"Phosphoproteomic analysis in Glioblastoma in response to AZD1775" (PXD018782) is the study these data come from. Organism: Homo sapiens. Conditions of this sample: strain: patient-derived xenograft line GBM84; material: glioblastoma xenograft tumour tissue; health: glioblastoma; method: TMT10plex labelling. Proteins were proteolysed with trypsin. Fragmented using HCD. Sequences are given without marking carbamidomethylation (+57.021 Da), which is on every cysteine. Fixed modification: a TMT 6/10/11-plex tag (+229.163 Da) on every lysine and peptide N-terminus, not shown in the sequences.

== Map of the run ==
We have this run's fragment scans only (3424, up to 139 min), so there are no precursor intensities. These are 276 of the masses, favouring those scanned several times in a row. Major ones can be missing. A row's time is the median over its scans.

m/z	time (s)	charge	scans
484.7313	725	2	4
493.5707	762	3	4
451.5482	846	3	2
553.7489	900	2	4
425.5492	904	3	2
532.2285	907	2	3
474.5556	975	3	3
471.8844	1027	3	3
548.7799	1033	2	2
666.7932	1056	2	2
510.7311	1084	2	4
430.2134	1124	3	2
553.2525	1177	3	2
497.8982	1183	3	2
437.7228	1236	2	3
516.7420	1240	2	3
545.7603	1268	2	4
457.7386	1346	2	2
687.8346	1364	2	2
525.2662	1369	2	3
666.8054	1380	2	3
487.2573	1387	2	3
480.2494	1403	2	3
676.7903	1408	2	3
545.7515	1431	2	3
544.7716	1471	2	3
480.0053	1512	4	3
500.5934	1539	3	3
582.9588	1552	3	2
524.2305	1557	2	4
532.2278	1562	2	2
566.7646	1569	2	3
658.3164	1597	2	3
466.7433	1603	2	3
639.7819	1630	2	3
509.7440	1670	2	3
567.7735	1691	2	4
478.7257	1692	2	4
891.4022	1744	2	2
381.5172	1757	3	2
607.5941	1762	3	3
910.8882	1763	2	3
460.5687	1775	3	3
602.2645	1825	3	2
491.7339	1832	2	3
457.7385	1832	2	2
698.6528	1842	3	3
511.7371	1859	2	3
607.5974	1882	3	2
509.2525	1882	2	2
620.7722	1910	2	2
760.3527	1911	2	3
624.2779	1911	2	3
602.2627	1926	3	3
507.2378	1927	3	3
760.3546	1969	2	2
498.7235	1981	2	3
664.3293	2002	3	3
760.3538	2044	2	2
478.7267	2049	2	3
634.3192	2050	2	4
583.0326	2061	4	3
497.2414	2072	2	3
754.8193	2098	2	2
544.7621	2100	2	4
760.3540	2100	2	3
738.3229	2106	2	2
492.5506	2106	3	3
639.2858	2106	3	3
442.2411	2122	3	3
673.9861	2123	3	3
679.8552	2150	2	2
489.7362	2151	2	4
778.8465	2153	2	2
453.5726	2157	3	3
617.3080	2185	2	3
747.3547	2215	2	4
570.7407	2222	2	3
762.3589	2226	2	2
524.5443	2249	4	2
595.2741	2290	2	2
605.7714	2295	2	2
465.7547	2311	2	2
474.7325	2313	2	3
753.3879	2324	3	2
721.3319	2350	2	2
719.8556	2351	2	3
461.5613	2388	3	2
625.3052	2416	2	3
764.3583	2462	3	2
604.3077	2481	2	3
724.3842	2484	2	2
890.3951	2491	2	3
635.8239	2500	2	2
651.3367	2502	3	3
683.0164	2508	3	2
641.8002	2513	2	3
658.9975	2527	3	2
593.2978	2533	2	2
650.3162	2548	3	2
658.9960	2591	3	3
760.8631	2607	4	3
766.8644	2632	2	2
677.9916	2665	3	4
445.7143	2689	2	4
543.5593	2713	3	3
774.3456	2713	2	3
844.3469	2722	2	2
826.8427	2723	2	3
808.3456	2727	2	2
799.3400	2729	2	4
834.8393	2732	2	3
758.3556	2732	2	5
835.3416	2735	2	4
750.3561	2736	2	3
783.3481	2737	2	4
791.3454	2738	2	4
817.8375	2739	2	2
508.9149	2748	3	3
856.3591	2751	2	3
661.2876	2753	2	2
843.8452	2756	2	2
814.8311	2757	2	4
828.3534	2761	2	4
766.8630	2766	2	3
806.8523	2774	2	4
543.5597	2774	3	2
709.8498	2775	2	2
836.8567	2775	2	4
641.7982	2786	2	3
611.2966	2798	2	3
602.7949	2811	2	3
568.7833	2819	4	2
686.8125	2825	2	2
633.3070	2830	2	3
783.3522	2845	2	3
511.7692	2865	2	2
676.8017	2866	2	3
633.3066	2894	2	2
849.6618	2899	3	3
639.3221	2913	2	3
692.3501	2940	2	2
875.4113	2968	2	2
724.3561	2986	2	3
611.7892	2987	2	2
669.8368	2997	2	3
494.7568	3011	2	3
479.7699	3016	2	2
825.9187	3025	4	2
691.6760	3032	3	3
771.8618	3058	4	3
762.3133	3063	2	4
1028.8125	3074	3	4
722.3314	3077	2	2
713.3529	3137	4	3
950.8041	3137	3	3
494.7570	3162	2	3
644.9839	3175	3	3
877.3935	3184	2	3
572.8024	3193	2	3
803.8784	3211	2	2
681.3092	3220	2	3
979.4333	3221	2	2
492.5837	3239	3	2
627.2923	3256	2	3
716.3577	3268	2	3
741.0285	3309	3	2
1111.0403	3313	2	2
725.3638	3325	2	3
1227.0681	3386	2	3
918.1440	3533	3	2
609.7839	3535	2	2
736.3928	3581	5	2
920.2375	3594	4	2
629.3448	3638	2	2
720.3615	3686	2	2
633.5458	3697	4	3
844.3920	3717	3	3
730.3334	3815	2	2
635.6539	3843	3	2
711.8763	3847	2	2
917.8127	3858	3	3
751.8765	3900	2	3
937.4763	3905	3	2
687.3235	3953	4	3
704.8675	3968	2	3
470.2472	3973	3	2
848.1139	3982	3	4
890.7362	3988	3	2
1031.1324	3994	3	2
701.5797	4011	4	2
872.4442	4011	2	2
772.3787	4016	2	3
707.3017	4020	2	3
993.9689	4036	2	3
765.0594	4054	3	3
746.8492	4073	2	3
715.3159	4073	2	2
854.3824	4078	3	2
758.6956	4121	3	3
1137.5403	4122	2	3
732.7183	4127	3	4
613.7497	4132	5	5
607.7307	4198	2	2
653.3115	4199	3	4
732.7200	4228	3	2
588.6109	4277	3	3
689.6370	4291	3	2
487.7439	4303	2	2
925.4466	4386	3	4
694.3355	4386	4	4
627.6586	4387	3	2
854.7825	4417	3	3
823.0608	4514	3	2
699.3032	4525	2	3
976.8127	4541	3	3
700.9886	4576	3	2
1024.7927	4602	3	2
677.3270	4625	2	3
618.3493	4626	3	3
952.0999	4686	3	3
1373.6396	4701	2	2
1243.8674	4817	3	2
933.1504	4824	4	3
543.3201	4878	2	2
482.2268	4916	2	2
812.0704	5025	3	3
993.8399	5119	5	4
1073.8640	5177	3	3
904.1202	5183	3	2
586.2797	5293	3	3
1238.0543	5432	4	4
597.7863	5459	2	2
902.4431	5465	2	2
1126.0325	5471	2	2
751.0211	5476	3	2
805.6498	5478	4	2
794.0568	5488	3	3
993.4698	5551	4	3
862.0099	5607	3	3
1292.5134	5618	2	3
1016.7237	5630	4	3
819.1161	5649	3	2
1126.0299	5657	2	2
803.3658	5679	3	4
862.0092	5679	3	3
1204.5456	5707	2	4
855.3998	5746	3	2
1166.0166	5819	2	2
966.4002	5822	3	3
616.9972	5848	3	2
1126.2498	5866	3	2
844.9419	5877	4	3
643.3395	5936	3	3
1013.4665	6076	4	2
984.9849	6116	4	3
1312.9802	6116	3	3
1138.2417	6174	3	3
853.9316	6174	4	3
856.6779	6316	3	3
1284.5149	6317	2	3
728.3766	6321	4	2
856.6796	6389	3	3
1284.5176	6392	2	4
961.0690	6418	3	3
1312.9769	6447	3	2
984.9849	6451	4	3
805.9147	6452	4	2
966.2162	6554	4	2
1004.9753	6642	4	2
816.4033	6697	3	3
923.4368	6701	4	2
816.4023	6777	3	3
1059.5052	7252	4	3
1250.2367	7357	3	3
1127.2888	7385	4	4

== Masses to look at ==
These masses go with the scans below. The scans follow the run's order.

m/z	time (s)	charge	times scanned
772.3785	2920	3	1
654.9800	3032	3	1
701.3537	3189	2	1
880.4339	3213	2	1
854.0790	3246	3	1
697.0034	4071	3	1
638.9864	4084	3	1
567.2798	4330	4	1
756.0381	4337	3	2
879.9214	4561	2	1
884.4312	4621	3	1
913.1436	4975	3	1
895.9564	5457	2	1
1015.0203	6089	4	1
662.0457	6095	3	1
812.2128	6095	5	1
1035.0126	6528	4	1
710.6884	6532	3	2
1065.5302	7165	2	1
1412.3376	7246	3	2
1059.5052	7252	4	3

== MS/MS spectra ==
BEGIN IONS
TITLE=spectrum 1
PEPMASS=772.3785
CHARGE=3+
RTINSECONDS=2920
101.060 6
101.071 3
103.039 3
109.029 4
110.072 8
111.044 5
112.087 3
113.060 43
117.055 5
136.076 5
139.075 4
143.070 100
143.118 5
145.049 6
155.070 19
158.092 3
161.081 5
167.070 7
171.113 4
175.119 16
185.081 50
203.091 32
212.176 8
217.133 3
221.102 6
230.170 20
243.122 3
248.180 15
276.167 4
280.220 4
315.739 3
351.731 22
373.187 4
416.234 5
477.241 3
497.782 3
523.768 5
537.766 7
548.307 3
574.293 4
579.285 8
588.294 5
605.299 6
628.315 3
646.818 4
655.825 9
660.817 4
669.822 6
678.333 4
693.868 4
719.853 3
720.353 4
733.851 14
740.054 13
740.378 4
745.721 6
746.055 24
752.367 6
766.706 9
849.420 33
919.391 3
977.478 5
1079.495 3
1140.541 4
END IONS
Fragment ions: 175.12 (y_1 +R), 276.17 (y_2 +T), 477.24 (y_4 +NS), 605.30 (y_5 +Q), 752.37 (y_6 +F), 849.42 (y_7 +P), 977.48 (y_8 +Q), 1140.54 (y_9 +Y), 351.73 (b_2++ +KD), 537.77 (b_4++ +Y[Phospho]E), 588.29 (b_5++ +T), 669.82 (b_6++ +Y), 733.85 (b_7++ +Q), 158.09 (y_1-NH3), 579.29 (b_5-H2O++), 660.82 (b_6-H2O++), 766.71 (precursor-NH3+++), 373.19 (internal QPF), 101.07 (Imm-Q), 112.09 (Imm-R-NH3), 136.08 (Imm-Y), 230.17 (intact tag)
Call: KDY[Phospho]ETYQPFQNSTR
Reliability: high
Close rivals: KDYETY[Phospho]QPFQNSTR, very low
Too few site-determining ions to place the modification firmly.

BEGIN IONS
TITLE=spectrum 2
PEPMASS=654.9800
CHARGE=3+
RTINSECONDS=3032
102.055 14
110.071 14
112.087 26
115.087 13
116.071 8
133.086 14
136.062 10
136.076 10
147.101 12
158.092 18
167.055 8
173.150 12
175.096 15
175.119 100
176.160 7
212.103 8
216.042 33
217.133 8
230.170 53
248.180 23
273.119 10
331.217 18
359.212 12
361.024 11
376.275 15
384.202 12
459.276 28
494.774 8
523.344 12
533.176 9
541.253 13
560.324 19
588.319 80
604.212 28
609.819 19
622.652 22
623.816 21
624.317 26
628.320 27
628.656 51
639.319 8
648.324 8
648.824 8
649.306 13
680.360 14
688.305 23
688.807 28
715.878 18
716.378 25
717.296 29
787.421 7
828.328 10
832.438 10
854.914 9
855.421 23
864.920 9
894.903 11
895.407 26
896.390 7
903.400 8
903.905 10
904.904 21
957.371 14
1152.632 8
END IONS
Fragment ions: 175.12 (y_1 +R), 533.18 (y_3 +Y[Phospho]D), 604.21 (y_4 +A), 717.30 (y_5 +L), 688.31 (y_10++), 331.22 (b_1 +T), 459.28 (b_2 +Q), 588.32 (b_3 +E), 832.44 (b_5 +PF), 494.77 (b_6++ +R), 623.82 (b_8++ +EE), 680.36 (b_9++ +L), 715.88 (b_10++ +A), 894.90 (b_12++ +Y[Phospho]D), 158.09 (y_1-NH3), 273.12 (y_2-NH3), 828.33 (y_6-H2O), 957.37 (y_7-H2O), 560.32 (a_3), 649.31 (precursor-NH3+++), 102.06 (Imm-E), 112.09 (Imm-R-NH3), 136.08 (Imm-Y), 216.04 (Imm-Y(ph)), 230.17 (intact tag), 624.32 (b_8++ isotope), 688.81 (y_10++ isotope), 716.38 (b_10++ isotope)
Call: TQEPFREELAY[Phospho]DR
Reliability: very high

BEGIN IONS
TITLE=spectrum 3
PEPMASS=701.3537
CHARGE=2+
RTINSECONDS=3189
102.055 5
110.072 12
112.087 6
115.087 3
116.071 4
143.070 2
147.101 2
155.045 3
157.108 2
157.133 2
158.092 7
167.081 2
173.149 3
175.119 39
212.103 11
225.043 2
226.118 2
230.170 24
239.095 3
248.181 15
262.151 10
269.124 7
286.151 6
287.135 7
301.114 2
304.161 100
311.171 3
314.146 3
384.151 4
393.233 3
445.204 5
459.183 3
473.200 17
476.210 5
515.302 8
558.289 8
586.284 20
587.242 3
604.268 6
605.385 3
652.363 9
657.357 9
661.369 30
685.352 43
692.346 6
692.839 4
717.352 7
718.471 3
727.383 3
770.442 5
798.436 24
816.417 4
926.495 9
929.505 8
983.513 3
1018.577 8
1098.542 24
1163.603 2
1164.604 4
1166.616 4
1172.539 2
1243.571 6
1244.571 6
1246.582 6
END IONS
Fragment ions: 175.12 (y_1 +R), 304.16 (y_2 +E), 476.21 (y_4 +GD), 604.27 (y_5 +Q), 717.35 (y_6 +I), 816.42 (y_7 +V), 929.51 (y_8 +L), 473.20 (b_1 +Y[Phospho]), 586.28 (b_2 +L), 685.35 (b_3 +V), 798.44 (b_4 +I), 926.50 (b_5 +Q), 983.51 (b_6 +G), 1098.54 (b_7 +D), 157.11 (y_1-H2O), 158.09 (y_1-NH3), 286.15 (y_2-H2O), 287.14 (y_2-NH3), 459.18 (y_4-NH3), 587.24 (y_5-NH3), 445.20 (a_1), 558.29 (a_2), 657.36 (a_3), 770.44 (a_4), 652.36 (precursor-H3PO4++), 692.35 (precursor-H2O++), 692.84 (precursor-NH3++), 301.11 (internal QGD), 102.06 (Imm-E), 112.09 (Imm-R-NH3), 230.17 (intact tag)
Call: Y[Phospho]LVIQGDER
Reliability: very high

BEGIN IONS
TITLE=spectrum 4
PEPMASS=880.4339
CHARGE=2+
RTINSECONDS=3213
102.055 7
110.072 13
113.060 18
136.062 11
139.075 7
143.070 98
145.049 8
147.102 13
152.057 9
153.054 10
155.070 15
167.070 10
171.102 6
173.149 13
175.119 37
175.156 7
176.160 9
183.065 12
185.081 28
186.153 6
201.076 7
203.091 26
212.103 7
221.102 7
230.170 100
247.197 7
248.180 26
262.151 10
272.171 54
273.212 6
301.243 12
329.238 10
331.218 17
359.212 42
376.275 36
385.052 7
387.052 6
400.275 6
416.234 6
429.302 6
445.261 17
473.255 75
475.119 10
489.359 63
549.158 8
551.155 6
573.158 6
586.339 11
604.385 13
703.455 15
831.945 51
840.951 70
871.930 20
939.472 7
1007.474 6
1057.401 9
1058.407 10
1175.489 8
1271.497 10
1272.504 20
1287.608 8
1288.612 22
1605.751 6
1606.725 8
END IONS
Fragment ions: 376.28 (y_1 +K), 489.36 (y_2 +L), 604.39 (y_3 +D), 703.46 (y_4 +V), 1287.61 (y_8), 359.21 (b_1 +E), 473.26 (b_2 +N), 1057.40 (b_6), 1271.50 (b_8 +VD), 331.22 (a_1), 445.26 (a_2), 102.06 (Imm-E), 230.17 (intact tag), 1058.41 (b_6 isotope)
Call: ENPY[Phospho]EDVDLK
Reliability: very high

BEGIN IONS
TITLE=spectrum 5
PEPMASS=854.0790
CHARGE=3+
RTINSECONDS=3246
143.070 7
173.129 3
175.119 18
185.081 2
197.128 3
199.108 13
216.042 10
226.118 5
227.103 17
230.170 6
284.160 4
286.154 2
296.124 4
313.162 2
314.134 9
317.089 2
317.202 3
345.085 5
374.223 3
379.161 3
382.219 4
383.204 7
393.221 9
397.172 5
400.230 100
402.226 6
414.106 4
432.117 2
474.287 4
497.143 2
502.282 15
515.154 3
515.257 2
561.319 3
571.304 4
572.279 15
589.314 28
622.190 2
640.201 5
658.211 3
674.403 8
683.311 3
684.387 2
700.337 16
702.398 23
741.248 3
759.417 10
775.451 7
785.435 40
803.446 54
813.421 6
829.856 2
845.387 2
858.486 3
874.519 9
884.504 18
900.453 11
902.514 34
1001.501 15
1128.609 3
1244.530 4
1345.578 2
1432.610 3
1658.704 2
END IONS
Fragment ions: 175.12 (y_1 +R), 400.23 (y_3 +PQ), 515.26 (y_4 +D), 572.28 (y_5 +G), 700.34 (y_6 +Q), 813.42 (y_7 +I), 900.45 (y_8 +S), 1001.50 (y_9 +T), 1244.53 (y_10 +Y[Phospho]), 1345.58 (y_11 +T), 1432.61 (y_12 +S), 1658.70 (y_14 +PE), 829.86 (y_14++), 317.20 (b_1 +S), 374.22 (b_2 +G), 502.28 (b_3 +Q), 589.31 (b_4 +S), 702.40 (b_5 +L), 803.45 (b_6 +T), 902.51 (b_7 +V), 1128.61 (b_9 +PE), 286.15 (y_2-NH3), 382.22 (y_3-H2O), 383.20 (y_3-NH3), 683.31 (y_6-NH3), 571.30 (b_4-H2O), 684.39 (b_5-H2O), 785.44 (b_6-H2O), 884.50 (b_7-H2O), 474.29 (a_3), 561.32 (a_4), 674.40 (a_5), 775.45 (a_6), 874.52 (a_7), 197.13 (internal VP), 199.11 (internal PE-CO), 226.12 (internal PQ), 227.10 (internal PE), 296.12 (internal PES-H2O), 314.13 (internal PES), 317.09 (internal TY[Phospho]-CO), 345.09 (internal TY[Phospho]), 414.11 (internal STY[Phospho]-H2O), 432.12 (internal STY[Phospho]), 658.21 (internal PESTY[Phospho]), 216.04 (Imm-Y(ph)), 230.17 (intact tag)
Call: SGQSLTVPESTY[Phospho]TSIQGDPQR
Reliability: very high

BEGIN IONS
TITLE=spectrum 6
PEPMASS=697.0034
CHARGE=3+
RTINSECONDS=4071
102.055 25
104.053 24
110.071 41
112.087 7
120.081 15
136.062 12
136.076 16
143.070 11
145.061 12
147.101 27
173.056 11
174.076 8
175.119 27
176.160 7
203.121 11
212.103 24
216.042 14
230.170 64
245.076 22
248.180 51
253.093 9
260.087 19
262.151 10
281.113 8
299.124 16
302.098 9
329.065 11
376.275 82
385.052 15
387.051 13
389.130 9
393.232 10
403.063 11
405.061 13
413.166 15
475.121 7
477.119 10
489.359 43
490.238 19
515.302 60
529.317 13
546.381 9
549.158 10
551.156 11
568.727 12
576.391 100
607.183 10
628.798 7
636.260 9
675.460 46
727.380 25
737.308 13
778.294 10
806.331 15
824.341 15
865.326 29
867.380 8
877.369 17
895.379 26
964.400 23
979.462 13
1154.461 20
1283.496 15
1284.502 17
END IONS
Fragment ions: 376.28 (y_1 +K), 489.36 (y_2 +L), 576.39 (y_3 +S), 675.46 (y_4 +V), 727.38 (y_12++), 393.23 (b_1 +Y), 636.26 (b_2 +Y[Phospho]), 737.31 (b_3 +T), 824.34 (b_4 +S), 895.38 (b_5 +A), 1154.46 (b_8 +SGD), 1283.50 (b_9 +E), 806.33 (b_4-H2O), 877.37 (b_5-H2O), 964.40 (b_6-H2O), 867.38 (a_5), 260.09 (internal SGD), 302.10 (internal GDE), 389.13 (internal SGDE), 102.06 (Imm-E), 104.05 (Imm-M), 136.08 (Imm-Y), 216.04 (Imm-Y(ph)), 230.17 (intact tag), 1284.50 (b_9 isotope)
Call: YY[Phospho]TSASGDEMVSLK
Reliability: high
Close rivals: Y[Phospho]YTSASGDEMVSLK, very low
Too few site-determining ions to place the modification firmly.

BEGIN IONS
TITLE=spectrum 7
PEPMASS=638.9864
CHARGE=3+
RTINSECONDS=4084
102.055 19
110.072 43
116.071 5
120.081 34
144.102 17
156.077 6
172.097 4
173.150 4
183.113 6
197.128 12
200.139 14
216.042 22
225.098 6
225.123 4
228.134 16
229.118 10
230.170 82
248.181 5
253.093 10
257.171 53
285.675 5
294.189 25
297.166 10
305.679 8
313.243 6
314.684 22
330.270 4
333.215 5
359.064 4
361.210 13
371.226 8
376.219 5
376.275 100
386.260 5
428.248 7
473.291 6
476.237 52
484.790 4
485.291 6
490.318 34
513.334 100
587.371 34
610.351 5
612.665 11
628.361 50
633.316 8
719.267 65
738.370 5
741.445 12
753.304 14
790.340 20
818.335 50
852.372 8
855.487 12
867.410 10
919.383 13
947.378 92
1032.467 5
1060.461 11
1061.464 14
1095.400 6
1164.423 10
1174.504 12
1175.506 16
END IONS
Fragment ions: 376.28 (y_1 +K), 513.33 (y_2 +H), 257.17 (y_2++), 628.36 (y_3 +D), 314.68 (y_3++), 741.45 (y_4 +I), 371.23 (y_4++), 855.49 (y_5 +N), 428.25 (y_5++), 484.79 (y_6++ +I), 361.21 (b_1 +M), 476.24 (b_2 +D), 719.27 (b_3 +Y[Phospho]), 818.34 (b_4 +V), 947.38 (b_5 +E), 1060.46 (b_6 +I), 1174.50 (b_7 +N), 610.35 (y_3-H2O), 305.68 (y_3-H2O++), 333.22 (a_1), 790.34 (a_4), 919.38 (a_5), 1032.47 (a_6), 633.32 (precursor-NH3+++), 200.14 (internal IN-CO), 225.10 (internal DH-CO), 228.13 (internal IN), 229.12 (internal VE), 253.09 (internal DH), 359.06 (internal DY[Phospho]), 102.06 (Imm-E), 110.07 (Imm-H), 216.04 (Imm-Y(ph)), 230.17 (intact tag), 1061.46 (b_6 isotope), 1175.51 (b_7 isotope)
Call: MDY[Phospho]VEINIDHK
Reliability: very high

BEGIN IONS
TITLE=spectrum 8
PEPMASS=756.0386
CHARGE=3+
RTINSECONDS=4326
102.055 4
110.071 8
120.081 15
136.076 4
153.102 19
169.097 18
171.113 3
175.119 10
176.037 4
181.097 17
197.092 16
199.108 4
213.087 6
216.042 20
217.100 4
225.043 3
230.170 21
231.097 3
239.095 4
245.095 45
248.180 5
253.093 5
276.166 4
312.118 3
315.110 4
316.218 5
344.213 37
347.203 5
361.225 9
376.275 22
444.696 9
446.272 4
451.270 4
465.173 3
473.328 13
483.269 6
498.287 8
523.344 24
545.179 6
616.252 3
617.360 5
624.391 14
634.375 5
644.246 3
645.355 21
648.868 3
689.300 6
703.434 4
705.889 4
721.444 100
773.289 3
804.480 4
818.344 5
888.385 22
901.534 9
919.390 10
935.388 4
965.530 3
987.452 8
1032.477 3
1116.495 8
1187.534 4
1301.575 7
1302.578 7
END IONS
Fragment ions: 376.28 (y_1 +K), 523.34 (y_2 +F), 624.39 (y_3 +T), 721.44 (y_4 +P), 361.23 (y_4++), 965.53 (y_6 +PM[Oxidation]), 483.27 (y_6++), 344.21 (b_1 +N), 498.29 (b_3 +PG), 645.36 (b_4 +F), 888.39 (b_5 +Y[Phospho]), 987.45 (b_6 +V), 1116.50 (b_7 +E), 1187.53 (b_8 +A), 1301.58 (b_9 +N), 703.43 (y_4-H2O), 804.48 (y_5-CH4SO), 901.53 (y_6-CH4SO), 451.27 (y_6-CH4SO++), 316.22 (a_1), 617.36 (a_4), 171.11 (internal PT-CO), 181.10 (internal PT-H2O), 199.11 (internal PT), 217.10 (internal PM[Oxidation]-CO), 245.10 (internal PM[Oxidation]), 545.18 (internal PGFY[Phospho]), 644.25 (internal PGFY[Phospho]V), 773.29 (internal PGFY[Phospho]VE), 102.06 (Imm-E), 120.08 (Imm-F), 136.08 (Imm-Y), 216.04 (Imm-Y(ph)), 230.17 (intact tag), 1302.58 (b_9 isotope)
Call: NPGFY[Phospho]VEANPM[Oxidation]PTFK
Reliability: very high

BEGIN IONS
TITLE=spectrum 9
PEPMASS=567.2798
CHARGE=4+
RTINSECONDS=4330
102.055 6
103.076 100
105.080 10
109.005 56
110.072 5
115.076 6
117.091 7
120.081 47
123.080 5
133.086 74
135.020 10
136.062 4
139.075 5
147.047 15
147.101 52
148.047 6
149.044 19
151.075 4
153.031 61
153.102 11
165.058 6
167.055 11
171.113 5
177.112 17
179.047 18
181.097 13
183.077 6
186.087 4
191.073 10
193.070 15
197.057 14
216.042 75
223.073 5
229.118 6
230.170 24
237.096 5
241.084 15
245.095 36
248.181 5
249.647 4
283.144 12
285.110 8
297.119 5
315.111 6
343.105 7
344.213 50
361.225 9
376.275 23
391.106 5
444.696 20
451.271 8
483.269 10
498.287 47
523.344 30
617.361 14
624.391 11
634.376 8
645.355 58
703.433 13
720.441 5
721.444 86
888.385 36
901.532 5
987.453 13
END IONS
The same neutral mass as scan 8, in a different charge state and at about the same time. The peaks in common include that scan's b_5, b_6, y_1, y_2, y_3, y_4, y_4++ and y_6++.
Fragment ions: 376.28 (y_1 +K), 523.34 (y_2 +F), 624.39 (y_3 +T), 721.44 (y_4 +P), 361.23 (y_4++), 483.27 (y_6++ +PM[Oxidation]), 344.21 (b_1 +N), 498.29 (b_3 +PG), 645.36 (b_4 +F), 888.39 (b_5 +Y[Phospho]), 987.45 (b_6 +V), 703.43 (y_4-H2O), 901.53 (y_6-CH4SO), 451.27 (y_6-CH4SO++), 617.36 (a_4), 102.06 (Imm-E), 120.08 (Imm-F), 216.04 (Imm-Y(ph)), 230.17 (intact tag)
Call: NPGFY[Phospho]VEANPM[Oxidation]PTFK
Reliability: very high

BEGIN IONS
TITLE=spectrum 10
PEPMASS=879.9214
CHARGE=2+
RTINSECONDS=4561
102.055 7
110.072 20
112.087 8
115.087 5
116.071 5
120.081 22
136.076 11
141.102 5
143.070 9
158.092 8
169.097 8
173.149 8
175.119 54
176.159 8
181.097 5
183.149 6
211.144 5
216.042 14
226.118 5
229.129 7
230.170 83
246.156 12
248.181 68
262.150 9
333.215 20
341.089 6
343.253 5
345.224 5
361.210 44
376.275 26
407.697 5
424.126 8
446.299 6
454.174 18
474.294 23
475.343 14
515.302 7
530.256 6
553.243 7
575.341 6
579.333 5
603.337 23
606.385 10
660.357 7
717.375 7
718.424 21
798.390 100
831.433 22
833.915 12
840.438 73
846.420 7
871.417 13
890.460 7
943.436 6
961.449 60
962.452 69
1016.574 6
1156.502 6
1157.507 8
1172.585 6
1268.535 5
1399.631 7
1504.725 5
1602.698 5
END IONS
Fragment ions: 175.12 (y_1 +R), 246.16 (y_2 +A), 345.22 (y_3 +V), 798.39 (y_6 +PLY[Phospho]), 1156.50 (y_10), 361.21 (b_1 +M), 474.29 (b_2 +L), 603.34 (b_3 +E), 660.36 (b_4 +G), 717.38 (b_5 +G), 846.42 (b_6 +E), 961.45 (b_7 +D), 158.09 (y_1-NH3), 229.13 (y_2-NH3), 943.44 (b_7-H2O), 333.22 (a_1), 446.30 (a_2), 575.34 (a_3), 454.17 (internal PLY[Phospho]), 553.24 (internal PLY[Phospho]V), 102.06 (Imm-E), 112.09 (Imm-R-NH3), 136.08 (Imm-Y), 216.04 (Imm-Y(ph)), 230.17 (intact tag), 962.45 (b_7 isotope), 1157.51 (y_10 isotope)
Call: MLEGGEDPLY[Phospho]VAR
Reliability: very high

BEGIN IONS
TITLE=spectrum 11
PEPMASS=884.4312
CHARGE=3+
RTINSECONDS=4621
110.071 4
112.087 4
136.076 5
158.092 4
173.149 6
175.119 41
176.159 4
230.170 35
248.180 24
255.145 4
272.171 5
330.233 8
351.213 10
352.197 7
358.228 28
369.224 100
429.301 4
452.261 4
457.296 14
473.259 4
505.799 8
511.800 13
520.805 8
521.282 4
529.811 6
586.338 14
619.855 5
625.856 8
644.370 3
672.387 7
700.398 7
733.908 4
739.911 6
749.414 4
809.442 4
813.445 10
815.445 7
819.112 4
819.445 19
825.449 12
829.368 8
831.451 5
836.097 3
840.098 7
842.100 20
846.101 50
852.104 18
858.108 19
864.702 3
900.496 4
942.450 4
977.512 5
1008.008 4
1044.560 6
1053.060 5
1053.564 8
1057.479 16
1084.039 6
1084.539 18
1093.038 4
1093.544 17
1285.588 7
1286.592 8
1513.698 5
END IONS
Fragment ions: 175.12 (y_1 +R), 272.17 (y_2 +P), 369.22 (y_3 +P), 358.23 (b_1 +Q), 457.30 (b_2 +V), 586.34 (b_3 +E), 829.37 (b_4 +Y[Phospho]), 942.45 (b_5 +L), 1057.48 (b_6 +D), 1285.59 (b_8 +LD), 1513.70 (b_10 +LD), 1008.01 (b_13++ +SGK), 158.09 (y_1-NH3), 255.15 (y_2-NH3), 351.21 (y_3-H2O), 352.20 (y_3-NH3), 452.26 (y_4-H3PO4), 520.81 (y_8-H3PO4++), 1093.04 (b_15-H3PO4++), 330.23 (a_1), 429.30 (a_2), 112.09 (Imm-R-NH3), 136.08 (Imm-Y), 230.17 (intact tag), 1286.59 (b_8 isotope)
Call: QVEY[Phospho]LDLDLDSGKST[Phospho]PPR
Reliability: high
Close rivals: QVEY[Phospho]LDLDLDSGKS[Phospho]TPPR, very low
Too few site-determining ions to place the modification firmly.

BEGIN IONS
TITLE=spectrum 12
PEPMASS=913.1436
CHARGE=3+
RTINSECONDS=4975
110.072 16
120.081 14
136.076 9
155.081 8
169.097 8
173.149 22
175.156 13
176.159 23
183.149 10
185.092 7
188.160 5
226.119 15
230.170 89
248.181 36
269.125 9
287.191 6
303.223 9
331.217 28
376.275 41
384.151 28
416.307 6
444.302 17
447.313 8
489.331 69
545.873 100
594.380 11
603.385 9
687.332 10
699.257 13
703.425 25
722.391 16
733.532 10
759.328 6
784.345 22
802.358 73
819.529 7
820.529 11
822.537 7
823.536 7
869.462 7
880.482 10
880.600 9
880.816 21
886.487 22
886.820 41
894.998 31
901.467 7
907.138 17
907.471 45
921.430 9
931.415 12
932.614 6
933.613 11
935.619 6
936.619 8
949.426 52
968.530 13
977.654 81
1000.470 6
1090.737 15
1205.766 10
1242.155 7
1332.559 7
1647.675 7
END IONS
Fragment ions: 376.28 (y_1 +K), 733.53 (y_2 +K), 880.60 (y_3 +F), 977.65 (y_4 +P), 489.33 (y_4++), 1090.74 (y_5 +L), 545.87 (y_5++), 1205.77 (y_6 +D), 603.39 (y_6++), 703.43 (y_8++ +AE), 895.00 (y_12++), 968.53 (y_13++ +F), 331.22 (b_1 +T), 444.30 (b_2 +L), 687.33 (b_3 +Y[Phospho]), 802.36 (b_4 +D), 949.43 (b_5 +F), 1332.56 (b_9), 1647.68 (b_12 +AED), 594.38 (y_6-H2O++), 886.49 (y_12-NH3++), 784.35 (b_4-H2O), 931.42 (b_5-H2O), 303.22 (a_1), 416.31 (a_2), 921.43 (a_5), 880.48 (precursor-H3PO4+++), 907.14 (precursor-H2O+++), 907.47 (precursor-NH3+++), 155.08 (internal PG), 269.13 (internal PGN), 384.15 (internal PGND), 120.08 (Imm-F), 136.08 (Imm-Y), 230.17 (intact tag), 880.82 (precursor-H3PO4+++ isotope)
Call: TLY[Phospho]DFPGNDAEDLPFKK
Reliability: very high

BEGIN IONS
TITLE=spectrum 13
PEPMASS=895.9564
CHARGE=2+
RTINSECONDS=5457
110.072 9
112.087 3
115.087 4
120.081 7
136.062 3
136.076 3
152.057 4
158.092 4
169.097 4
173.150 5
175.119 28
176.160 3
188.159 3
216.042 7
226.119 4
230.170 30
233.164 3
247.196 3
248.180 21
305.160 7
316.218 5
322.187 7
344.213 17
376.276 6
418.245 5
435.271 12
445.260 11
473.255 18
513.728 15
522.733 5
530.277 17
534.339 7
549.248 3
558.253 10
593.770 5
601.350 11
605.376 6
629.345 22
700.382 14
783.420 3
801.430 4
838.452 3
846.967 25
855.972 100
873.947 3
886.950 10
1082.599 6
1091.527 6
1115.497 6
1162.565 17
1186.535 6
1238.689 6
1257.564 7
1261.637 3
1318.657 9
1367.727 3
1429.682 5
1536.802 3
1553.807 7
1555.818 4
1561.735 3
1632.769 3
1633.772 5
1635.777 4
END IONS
Fragment ions: 175.12 (y_1 +R), 322.19 (y_2 +F), 435.27 (y_3 +L), 534.34 (y_4 +V), 605.38 (y_5 +A), 1091.53 (y_9), 1162.57 (y_10 +A), 1261.64 (y_11 +V), 1318.66 (y_12 +G), 344.21 (b_1 +N), 473.26 (b_2 +E), 530.28 (b_3 +G), 629.35 (b_4 +V), 700.38 (b_5 +A), 801.43 (b_6 +T), 1115.50 (b_8 +Y[Phospho]A), 1186.54 (b_9 +A), 1257.56 (b_10 +A), 158.09 (y_1-NH3), 305.16 (y_2-NH3), 418.25 (y_3-NH3), 1429.68 (y_13-H2O), 783.42 (b_6-H2O), 316.22 (a_1), 445.26 (a_2), 601.35 (a_4), 846.97 (precursor-H3PO4++), 886.95 (precursor-H2O++), 112.09 (Imm-R-NH3), 120.08 (Imm-F), 136.08 (Imm-Y), 216.04 (Imm-Y(ph)), 230.17 (intact tag)
Call: NEGVATY[Phospho]AAAVLFR
Reliability: very high

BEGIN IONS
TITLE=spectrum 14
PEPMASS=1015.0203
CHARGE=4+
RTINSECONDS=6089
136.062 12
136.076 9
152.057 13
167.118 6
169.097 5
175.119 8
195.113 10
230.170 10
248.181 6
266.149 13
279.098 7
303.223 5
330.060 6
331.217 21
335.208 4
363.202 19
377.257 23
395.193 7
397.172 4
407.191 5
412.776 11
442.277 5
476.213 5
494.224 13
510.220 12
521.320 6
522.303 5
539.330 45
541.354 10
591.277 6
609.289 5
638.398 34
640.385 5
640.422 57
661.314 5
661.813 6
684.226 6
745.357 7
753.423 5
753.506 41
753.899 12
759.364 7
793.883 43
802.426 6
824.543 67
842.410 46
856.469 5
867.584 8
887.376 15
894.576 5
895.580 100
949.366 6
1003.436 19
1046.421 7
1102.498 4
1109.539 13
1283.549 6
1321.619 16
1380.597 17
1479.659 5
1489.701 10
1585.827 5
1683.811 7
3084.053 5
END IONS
Fragment ions: 175.12 (y_1 +R), 442.28 (y_4 +PGL), 539.33 (y_5 +P), 638.40 (y_6 +V), 753.42 (y_7 +D), 1109.54 (y_9 +LY[Phospho]), 1321.62 (y_11 +PD), 661.31 (y_11++), 1489.70 (y_13 +PA), 745.36 (y_13++), 793.88 (y_14++ +P), 1683.81 (y_15 +P), 842.41 (y_15++), 331.22 (b_1 +T), 541.35 (b_3 +PL), 640.42 (b_4 +V), 753.51 (b_5 +L), 824.54 (b_6 +A), 895.58 (b_7 +A), 522.30 (y_5-NH3), 303.22 (a_1), 867.58 (a_7), 167.12 (internal PP-CO), 169.10 (internal AP), 195.11 (internal PP), 266.15 (internal APP), 279.10 (internal YD), 363.20 (internal APPP), 395.19 (internal PPAE), 397.17 (internal PPDS), 407.19 (internal PPPD), 494.22 (internal PPPDS), 510.22 (internal PPAED), 591.28 (internal PPPDSP), 609.29 (internal PPAEDV), 684.23 (internal PDLY[Phospho]D), 136.08 (Imm-Y), 230.17 (intact tag), 661.81 (y_11++ isotope)
Call: TPLVLAAPPPDSPPAEDVYDVPPPAPDLY[Phospho]DVPPGLR
Reliability: high

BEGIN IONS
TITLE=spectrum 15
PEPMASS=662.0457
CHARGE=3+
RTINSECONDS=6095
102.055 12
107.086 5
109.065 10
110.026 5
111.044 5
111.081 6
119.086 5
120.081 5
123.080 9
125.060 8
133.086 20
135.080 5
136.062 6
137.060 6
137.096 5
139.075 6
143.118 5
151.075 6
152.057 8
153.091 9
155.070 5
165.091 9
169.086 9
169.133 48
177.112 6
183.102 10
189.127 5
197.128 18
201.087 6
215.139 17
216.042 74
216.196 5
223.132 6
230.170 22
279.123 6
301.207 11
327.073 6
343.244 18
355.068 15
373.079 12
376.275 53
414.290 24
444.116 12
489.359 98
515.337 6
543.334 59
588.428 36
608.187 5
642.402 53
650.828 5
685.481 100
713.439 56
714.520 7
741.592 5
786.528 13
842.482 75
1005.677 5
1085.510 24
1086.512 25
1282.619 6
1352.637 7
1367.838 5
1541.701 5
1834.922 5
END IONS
Fragment ions: 376.28 (y_1 +K), 489.36 (y_2 +L), 588.43 (y_3 +V), 685.48 (y_4 +P), 343.24 (y_4++), 786.53 (y_5 +T), 301.21 (b_1 +A), 414.29 (b_2 +L), 543.33 (b_3 +E), 642.40 (b_4 +V), 713.44 (b_5 +A), 842.48 (b_6 +E), 1085.51 (b_7 +Y[Phospho]), 515.34 (a_3), 169.13 (internal PV-CO), 197.13 (internal PV), 201.09 (internal AE), 215.14 (internal LT), 355.07 (internal EY[Phospho]-H2O), 373.08 (internal EY[Phospho]), 444.12 (internal AEY[Phospho]), 102.06 (Imm-E), 216.04 (Imm-Y(ph)), 230.17 (intact tag), 1086.51 (b_7 isotope)
Call: ALEVAEY[Phospho]LTPVLK
Reliability: very high

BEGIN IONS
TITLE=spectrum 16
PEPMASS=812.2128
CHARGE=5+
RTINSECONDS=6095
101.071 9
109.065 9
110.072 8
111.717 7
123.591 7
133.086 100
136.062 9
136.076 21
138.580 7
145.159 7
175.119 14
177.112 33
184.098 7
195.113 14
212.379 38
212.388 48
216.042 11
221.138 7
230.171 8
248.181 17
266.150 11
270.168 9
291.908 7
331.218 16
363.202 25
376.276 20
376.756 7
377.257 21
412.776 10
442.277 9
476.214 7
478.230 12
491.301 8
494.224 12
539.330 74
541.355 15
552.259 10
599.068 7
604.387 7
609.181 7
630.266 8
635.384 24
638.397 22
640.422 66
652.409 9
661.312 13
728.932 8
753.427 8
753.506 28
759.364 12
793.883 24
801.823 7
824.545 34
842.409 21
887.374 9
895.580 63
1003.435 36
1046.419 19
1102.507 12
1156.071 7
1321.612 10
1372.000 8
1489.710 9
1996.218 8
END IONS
The same neutral mass as scan 14, in a different charge state and at about the same time. Shared peaks include that scan's y_5, y_6, y_7, y_11, y_11++, y_13, y_14++ and y_15++.
Fragment ions: 175.12 (y_1 +R), 442.28 (y_4 +PGL), 539.33 (y_5 +P), 270.17 (y_5++), 638.40 (y_6 +V), 753.43 (y_7 +D), 1321.61 (y_11), 661.31 (y_11++), 1489.71 (y_13 +PA), 793.88 (y_14++ +P), 842.41 (y_15++ +P), 331.22 (b_1 +T), 541.36 (b_3 +PL), 640.42 (b_4 +V), 753.51 (b_5 +L), 824.55 (b_6 +A), 895.58 (b_7 +A), 266.15 (internal APP), 363.20 (internal APPP), 478.23 (internal PPAPD), 494.22 (internal PPPDS), 136.08 (Imm-Y), 216.04 (Imm-Y(ph)), 230.17 (intact tag)
Call: TPLVLAAPPPDSPPAEDVYDVPPPAPDLY[Phospho]DVPPGLR
Reliability: high

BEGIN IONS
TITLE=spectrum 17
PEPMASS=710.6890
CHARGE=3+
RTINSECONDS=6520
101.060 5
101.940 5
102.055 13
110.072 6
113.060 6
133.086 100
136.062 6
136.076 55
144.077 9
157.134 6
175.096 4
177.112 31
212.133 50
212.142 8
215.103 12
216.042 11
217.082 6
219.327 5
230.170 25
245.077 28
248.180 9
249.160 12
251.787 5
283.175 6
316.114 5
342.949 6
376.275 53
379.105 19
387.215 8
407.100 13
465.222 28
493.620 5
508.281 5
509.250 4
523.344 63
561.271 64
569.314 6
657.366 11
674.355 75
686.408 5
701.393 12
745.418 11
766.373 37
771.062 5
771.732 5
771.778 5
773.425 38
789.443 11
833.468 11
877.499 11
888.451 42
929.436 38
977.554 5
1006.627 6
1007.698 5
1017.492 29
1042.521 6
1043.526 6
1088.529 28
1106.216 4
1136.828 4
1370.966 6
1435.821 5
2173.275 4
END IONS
Fragment ions: 376.28 (y_1 +K), 523.34 (y_2 +F), 766.37 (y_3 +Y[Phospho]), 929.44 (y_4 +Y), 465.22 (y_4++), 1042.52 (y_5 +I), 561.27 (b_3 +DTD), 674.36 (b_4 +I), 773.43 (b_5 +V), 888.45 (b_6 +D), 1017.49 (b_7 +E), 1088.53 (b_8 +A), 215.10 (internal VD), 217.08 (internal TD), 245.08 (internal DE), 316.11 (internal DEA), 379.11 (internal YY[Phospho]-CO), 407.10 (internal YY[Phospho]), 102.06 (Imm-E), 136.08 (Imm-Y), 216.04 (Imm-Y(ph)), 230.17 (intact tag), 1043.53 (y_5 isotope)
Call: DTDIVDEAIYY[Phospho]FK
Reliability: high

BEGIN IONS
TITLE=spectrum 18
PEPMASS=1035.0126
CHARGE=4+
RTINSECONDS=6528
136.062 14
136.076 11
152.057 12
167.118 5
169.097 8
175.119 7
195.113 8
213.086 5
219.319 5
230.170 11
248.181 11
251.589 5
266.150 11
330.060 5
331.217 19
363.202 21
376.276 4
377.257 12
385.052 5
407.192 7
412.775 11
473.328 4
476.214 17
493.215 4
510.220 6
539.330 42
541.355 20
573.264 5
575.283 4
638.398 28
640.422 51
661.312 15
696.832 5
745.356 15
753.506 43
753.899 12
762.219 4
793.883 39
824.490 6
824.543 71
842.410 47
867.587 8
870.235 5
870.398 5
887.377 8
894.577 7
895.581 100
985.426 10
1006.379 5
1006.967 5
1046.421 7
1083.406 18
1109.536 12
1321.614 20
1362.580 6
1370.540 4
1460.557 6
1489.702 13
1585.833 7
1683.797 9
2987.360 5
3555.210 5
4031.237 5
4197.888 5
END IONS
Relative to scan 14, the neutral mass is about 79.97 Da heavier. The peaks in common include scan 14's y_6, y_9, y_11, y_11++, y_13, y_13++, y_14++ and y_15++.
Fragment ions: 175.12 (y_1 +R), 539.33 (y_5), 638.40 (y_6 +V), 1109.54 (y_9 +LY[Phospho]D), 1321.61 (y_11 +PD), 661.31 (y_11++), 696.83 (y_12++ +A), 1489.70 (y_13 +P), 745.36 (y_13++), 793.88 (y_14++ +P), 842.41 (y_15++ +P), 331.22 (b_1 +T), 541.36 (b_3 +PL), 640.42 (b_4 +V), 753.51 (b_5 +L), 824.54 (b_6 +A), 895.58 (b_7 +A), 867.59 (a_7), 167.12 (internal PP-CO), 169.10 (internal AP), 195.11 (internal PP), 213.09 (internal PD), 266.15 (internal APP), 363.20 (internal APPP), 407.19 (internal PPPD), 510.22 (internal PPAED), 575.28 (internal PPPAPD), 136.08 (Imm-Y), 230.17 (intact tag)
Call: TPLVLAAPPPDSPPAEDVY[Phospho]DVPPPAPDLY[Phospho]DVPPGLR
Reliability: moderate
Close rivals: TPLVLAAPPPDS[Phospho]PPAEDVYDVPPPAPDLY[Phospho]DVPPGLR, very low
Too few site-determining ions to place the modification firmly.

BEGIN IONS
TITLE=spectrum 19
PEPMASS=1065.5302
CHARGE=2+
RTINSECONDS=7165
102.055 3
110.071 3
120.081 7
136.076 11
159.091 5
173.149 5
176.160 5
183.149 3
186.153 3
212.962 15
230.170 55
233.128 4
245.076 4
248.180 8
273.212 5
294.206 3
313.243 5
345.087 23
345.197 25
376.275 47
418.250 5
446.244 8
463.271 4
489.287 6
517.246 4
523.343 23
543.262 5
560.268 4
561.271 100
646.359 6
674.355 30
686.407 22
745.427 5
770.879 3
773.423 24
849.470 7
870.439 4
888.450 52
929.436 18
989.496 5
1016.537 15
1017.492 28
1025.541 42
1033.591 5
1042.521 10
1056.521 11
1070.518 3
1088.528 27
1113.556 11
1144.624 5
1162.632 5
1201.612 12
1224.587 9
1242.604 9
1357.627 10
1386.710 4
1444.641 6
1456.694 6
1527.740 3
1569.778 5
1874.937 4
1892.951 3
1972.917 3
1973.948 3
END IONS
Same neutral mass as scan 17, in a different charge state, but 11 min later. A modification may sit on another residue here, which would move the fragments between the two sites. Recurring here: scan 17's b_5, b_6, b_7, b_8, y_1, y_2, y_4 and y_5.
Fragment ions: 376.28 (y_1 +K), 523.34 (y_2 +F), 686.41 (y_3 +Y), 929.44 (y_4 +Y[Phospho]), 1042.52 (y_5 +I), 1113.56 (y_6 +A), 1242.60 (y_7 +E), 1357.63 (y_8 +D), 1456.69 (y_9 +V), 1569.78 (y_10 +I), 345.20 (b_1 +D), 446.24 (b_2 +T), 561.27 (b_3 +D), 674.36 (b_4 +I), 773.42 (b_5 +V), 888.45 (b_6 +D), 1017.49 (b_7 +E), 1088.53 (b_8 +A), 1201.61 (b_9 +I), 1444.64 (b_10 +Y[Phospho]), 1224.59 (y_7-H2O), 543.26 (b_3-H2O), 870.44 (b_6-H2O), 1070.52 (b_8-H2O), 418.25 (a_2), 646.36 (a_4), 745.43 (a_5), 989.50 (a_7), 1016.54 (precursor-H3PO4++), 1056.52 (precursor-H2O++), 245.08 (internal DE), 102.06 (Imm-E), 120.08 (Imm-F), 136.08 (Imm-Y), 230.17 (intact tag)
Call: DTDIVDEAIY[Phospho]YFK
Reliability: very high

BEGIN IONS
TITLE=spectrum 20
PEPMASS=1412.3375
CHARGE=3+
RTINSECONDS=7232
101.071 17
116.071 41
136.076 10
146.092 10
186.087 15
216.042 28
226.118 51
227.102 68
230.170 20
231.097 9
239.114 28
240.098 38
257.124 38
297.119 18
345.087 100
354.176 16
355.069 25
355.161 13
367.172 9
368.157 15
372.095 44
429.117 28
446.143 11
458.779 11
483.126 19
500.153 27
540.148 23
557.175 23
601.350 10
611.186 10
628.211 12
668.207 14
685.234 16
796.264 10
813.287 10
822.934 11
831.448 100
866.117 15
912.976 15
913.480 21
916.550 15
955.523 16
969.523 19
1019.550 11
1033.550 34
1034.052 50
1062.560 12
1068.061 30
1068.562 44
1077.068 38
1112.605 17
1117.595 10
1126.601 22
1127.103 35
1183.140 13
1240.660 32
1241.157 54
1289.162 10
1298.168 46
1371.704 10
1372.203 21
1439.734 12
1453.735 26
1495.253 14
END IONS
Fragment ions: 116.07 (y_1 +P), 916.55 (b_4), 458.78 (b_4++), 601.35 (b_6++ +ER), 831.45 (b_10++), 912.98 (b_11++ +Y), 969.52 (b_12++ +L), 1033.55 (b_13++ +Q), 1077.07 (b_14++ +S), 1126.60 (b_15++ +V), 1183.14 (b_16++ +L), 1240.66 (b_17++ +D), 1298.17 (b_18++ +D), 1371.70 (b_19++ +F), 226.12 (y_2-H2O), 227.10 (y_2-NH3), 354.18 (y_3-H2O), 355.16 (y_3-NH3), 822.93 (b_10-NH3++), 1068.06 (b_14-H2O++), 1068.56 (b_14-NH3++), 1117.60 (b_15-H2O++), 1289.16 (b_18-H2O++), 1495.25 (b_21-NH3++), 429.12 (internal GQY[Phospho]), 500.15 (internal QY[Phospho]Q), 557.18 (internal GQY[Phospho]Q), 628.21 (internal QY[Phospho]QQ), 101.07 (Imm-Q), 136.08 (Imm-Y), 216.04 (Imm-Y(ph)), 230.17 (intact tag), 913.48 (b_11++ isotope), 1034.05 (b_13++ isotope), 1127.10 (b_15++ isotope), 1241.16 (b_17++ isotope), 1372.20 (b_19++ isotope)
Call: EKAEERPTFDYLQSVLDDFYTATEGQY[Phospho]QQQP
Reliability: low
Close rivals: EKAEERPTFDYLQSVLDDFY[Phospho]TATEGQYQQQP, low
Too few site-determining ions to place the modification firmly.

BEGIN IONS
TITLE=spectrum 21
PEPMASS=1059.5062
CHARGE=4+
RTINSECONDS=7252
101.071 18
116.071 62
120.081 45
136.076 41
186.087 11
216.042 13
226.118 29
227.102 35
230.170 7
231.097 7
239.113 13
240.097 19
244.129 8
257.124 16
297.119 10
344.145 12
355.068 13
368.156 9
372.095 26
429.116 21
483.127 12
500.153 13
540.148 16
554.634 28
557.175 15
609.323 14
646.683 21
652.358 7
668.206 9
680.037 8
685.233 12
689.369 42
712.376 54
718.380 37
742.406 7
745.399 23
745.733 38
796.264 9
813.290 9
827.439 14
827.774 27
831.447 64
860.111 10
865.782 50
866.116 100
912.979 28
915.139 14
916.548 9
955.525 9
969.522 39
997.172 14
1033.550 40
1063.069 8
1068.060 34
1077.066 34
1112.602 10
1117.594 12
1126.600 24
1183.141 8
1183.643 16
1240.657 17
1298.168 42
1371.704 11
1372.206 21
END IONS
Fragment ions: 116.07 (y_1 +P), 244.13 (y_2 +Q), 916.55 (b_4), 831.45 (b_10++), 554.63 (b_10+++), 912.98 (b_11++ +Y), 969.52 (b_12++ +L), 646.68 (b_12+++), 1033.55 (b_13++ +Q), 689.37 (b_13+++), 1077.07 (b_14++ +S), 718.38 (b_14+++), 1126.60 (b_15++ +V), 1183.14 (b_16++ +L), 1240.66 (b_17++ +D), 827.44 (b_17+++), 1298.17 (b_18++ +D), 865.78 (b_18+++), 1371.70 (b_19++ +F), 226.12 (y_2-H2O), 227.10 (y_2-NH3), 1068.06 (b_14-H2O++), 1117.59 (b_15-H2O++), 186.09 (internal GQ), 231.10 (internal TE), 257.12 (internal QQ), 344.15 (internal LDD), 372.10 (internal QY[Phospho]), 429.12 (internal GQY[Phospho]), 500.15 (internal QY[Phospho]Q), 557.18 (internal GQY[Phospho]Q), 101.07 (Imm-Q), 120.08 (Imm-F), 136.08 (Imm-Y), 216.04 (Imm-Y(ph)), 230.17 (intact tag), 827.77 (b_17+++ isotope), 866.12 (b_18+++ isotope), 1183.64 (b_16++ isotope), 1372.21 (b_19++ isotope)
Call: EKAEERPTFDYLQSVLDDFYTATEGQY[Phospho]QQQP
Reliability: low
Close rivals: EKAEERPTFDYLQSVLDDFY[Phospho]TATEGQYQQQP, low
Too few site-determining ions to place the modification firmly.

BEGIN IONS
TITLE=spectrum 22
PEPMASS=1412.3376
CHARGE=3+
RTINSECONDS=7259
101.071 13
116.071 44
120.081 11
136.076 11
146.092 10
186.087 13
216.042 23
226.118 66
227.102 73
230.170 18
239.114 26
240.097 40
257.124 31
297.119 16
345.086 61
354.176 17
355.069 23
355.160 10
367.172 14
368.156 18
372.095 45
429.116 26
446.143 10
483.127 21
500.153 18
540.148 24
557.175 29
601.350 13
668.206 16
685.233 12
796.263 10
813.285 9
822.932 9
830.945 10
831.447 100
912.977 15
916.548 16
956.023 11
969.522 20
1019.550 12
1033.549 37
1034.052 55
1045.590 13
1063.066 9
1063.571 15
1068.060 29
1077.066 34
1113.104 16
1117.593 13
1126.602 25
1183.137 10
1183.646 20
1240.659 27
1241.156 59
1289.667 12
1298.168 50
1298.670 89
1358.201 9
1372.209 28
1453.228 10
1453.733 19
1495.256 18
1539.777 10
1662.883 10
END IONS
Fragment ions: 116.07 (y_1 +P), 916.55 (b_4), 1045.59 (b_5 +E), 601.35 (b_6++ +R), 831.45 (b_10++), 912.98 (b_11++ +Y), 969.52 (b_12++ +L), 1033.55 (b_13++ +Q), 1077.07 (b_14++ +S), 1126.60 (b_15++ +V), 1183.14 (b_16++ +L), 1240.66 (b_17++ +D), 1298.17 (b_18++ +D), 1453.23 (b_20++ +FY), 226.12 (y_2-H2O), 227.10 (y_2-NH3), 354.18 (y_3-H2O), 355.16 (y_3-NH3), 822.93 (b_10-NH3++), 1068.06 (b_14-H2O++), 1117.59 (b_15-H2O++), 1495.26 (b_21-NH3++), 429.12 (internal GQY[Phospho]), 500.15 (internal QY[Phospho]Q), 557.18 (internal GQY[Phospho]Q), 101.07 (Imm-Q), 120.08 (Imm-F), 136.08 (Imm-Y), 216.04 (Imm-Y(ph)), 230.17 (intact tag), 1034.05 (b_13++ isotope), 1183.65 (b_16++ isotope), 1241.16 (b_17++ isotope), 1298.67 (b_18++ isotope), 1453.73 (b_20++ isotope)
Call: EKAEERPTFDYLQSVLDDFYTATEGQY[Phospho]QQQP
Reliability: moderate
Close rivals: EKAEERPTFDYLQSVLDDFY[Phospho]TATEGQYQQQP, very low
Too few site-determining ions to place the modification firmly.

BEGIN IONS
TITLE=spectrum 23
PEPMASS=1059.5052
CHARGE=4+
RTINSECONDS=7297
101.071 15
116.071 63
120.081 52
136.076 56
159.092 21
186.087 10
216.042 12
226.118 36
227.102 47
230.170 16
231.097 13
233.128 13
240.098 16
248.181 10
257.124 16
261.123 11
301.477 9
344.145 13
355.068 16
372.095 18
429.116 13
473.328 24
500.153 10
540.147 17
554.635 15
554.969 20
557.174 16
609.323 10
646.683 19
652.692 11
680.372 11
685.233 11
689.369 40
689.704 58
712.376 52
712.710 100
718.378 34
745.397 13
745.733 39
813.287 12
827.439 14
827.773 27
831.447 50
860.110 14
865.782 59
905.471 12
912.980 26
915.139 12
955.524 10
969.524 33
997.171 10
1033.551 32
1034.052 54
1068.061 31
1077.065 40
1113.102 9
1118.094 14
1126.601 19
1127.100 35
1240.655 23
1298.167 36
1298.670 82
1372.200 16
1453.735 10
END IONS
Fragment ions: 116.07 (y_1 +P), 831.45 (b_10++), 554.64 (b_10+++), 912.98 (b_11++ +Y), 969.52 (b_12++ +L), 646.68 (b_12+++), 1033.55 (b_13++ +Q), 689.37 (b_13+++), 1077.07 (b_14++ +S), 718.38 (b_14+++), 1126.60 (b_15++ +V), 1240.66 (b_17++ +LD), 827.44 (b_17+++), 1298.17 (b_18++ +D), 865.78 (b_18+++), 226.12 (y_2-H2O), 227.10 (y_2-NH3), 1068.06 (b_14-H2O++), 1118.09 (b_15-NH3++), 186.09 (internal GQ), 231.10 (internal TE), 257.12 (internal QQ), 344.15 (internal LDD), 101.07 (Imm-Q), 120.08 (Imm-F), 136.08 (Imm-Y), 216.04 (Imm-Y(ph)), 230.17 (intact tag), 554.97 (b_10+++ isotope), 689.70 (b_13+++ isotope), 827.77 (b_17+++ isotope), 1034.05 (b_13++ isotope), 1127.10 (b_15++ isotope), 1298.67 (b_18++ isotope)
Call: EKAEERPTFDYLQSVLDDFY[Phospho]TATEGQYQQQP
Reliability: low
Close rivals: EKAEERPTFDYLQSVLDDFYTATEGQY[Phospho]QQQP, low
Too few site-determining ions to place the modification firmly.

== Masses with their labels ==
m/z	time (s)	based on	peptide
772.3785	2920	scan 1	KDY[Phospho]ETYQPFQNSTR (site uncertain)
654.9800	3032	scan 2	TQEPFREELAY[Phospho]DR
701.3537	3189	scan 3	Y[Phospho]LVIQGDER
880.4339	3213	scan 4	ENPY[Phospho]EDVDLK
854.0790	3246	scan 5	SGQSLTVPESTY[Phospho]TSIQGDPQR
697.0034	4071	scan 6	YY[Phospho]TSASGDEMVSLK (site uncertain)
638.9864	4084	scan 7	MDY[Phospho]VEINIDHK
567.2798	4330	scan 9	NPGFY[Phospho]VEANPM[Oxidation]PTFK
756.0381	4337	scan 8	NPGFY[Phospho]VEANPM[Oxidation]PTFK
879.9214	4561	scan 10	MLEGGEDPLY[Phospho]VAR
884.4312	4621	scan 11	QVEY[Phospho]LDLDLDSGKST[Phospho]PPR (site uncertain)
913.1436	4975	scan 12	TLY[Phospho]DFPGNDAEDLPFKK
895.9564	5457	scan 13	NEGVATY[Phospho]AAAVLFR
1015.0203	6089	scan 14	TPLVLAAPPPDSPPAEDVYDVPPPAPDLY[Phospho]DVPPGLR
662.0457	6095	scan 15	ALEVAEY[Phospho]LTPVLK
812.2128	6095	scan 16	TPLVLAAPPPDSPPAEDVYDVPPPAPDLY[Phospho]DVPPGLR
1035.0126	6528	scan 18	TPLVLAAPPPDSPPAEDVY[Phospho]DVPPPAPDLY[Phospho]DVPPGLR (site uncertain)
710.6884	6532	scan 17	DTDIVDEAIYY[Phospho]FK
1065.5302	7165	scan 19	DTDIVDEAIY[Phospho]YFK
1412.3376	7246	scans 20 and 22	EKAEERPTFDYLQSVLDDFYTATEGQY[Phospho]QQQP (uncertain)
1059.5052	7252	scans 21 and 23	EKAEERPTFDYLQSVLDDFYTATEGQY[Phospho]QQQP (site uncertain)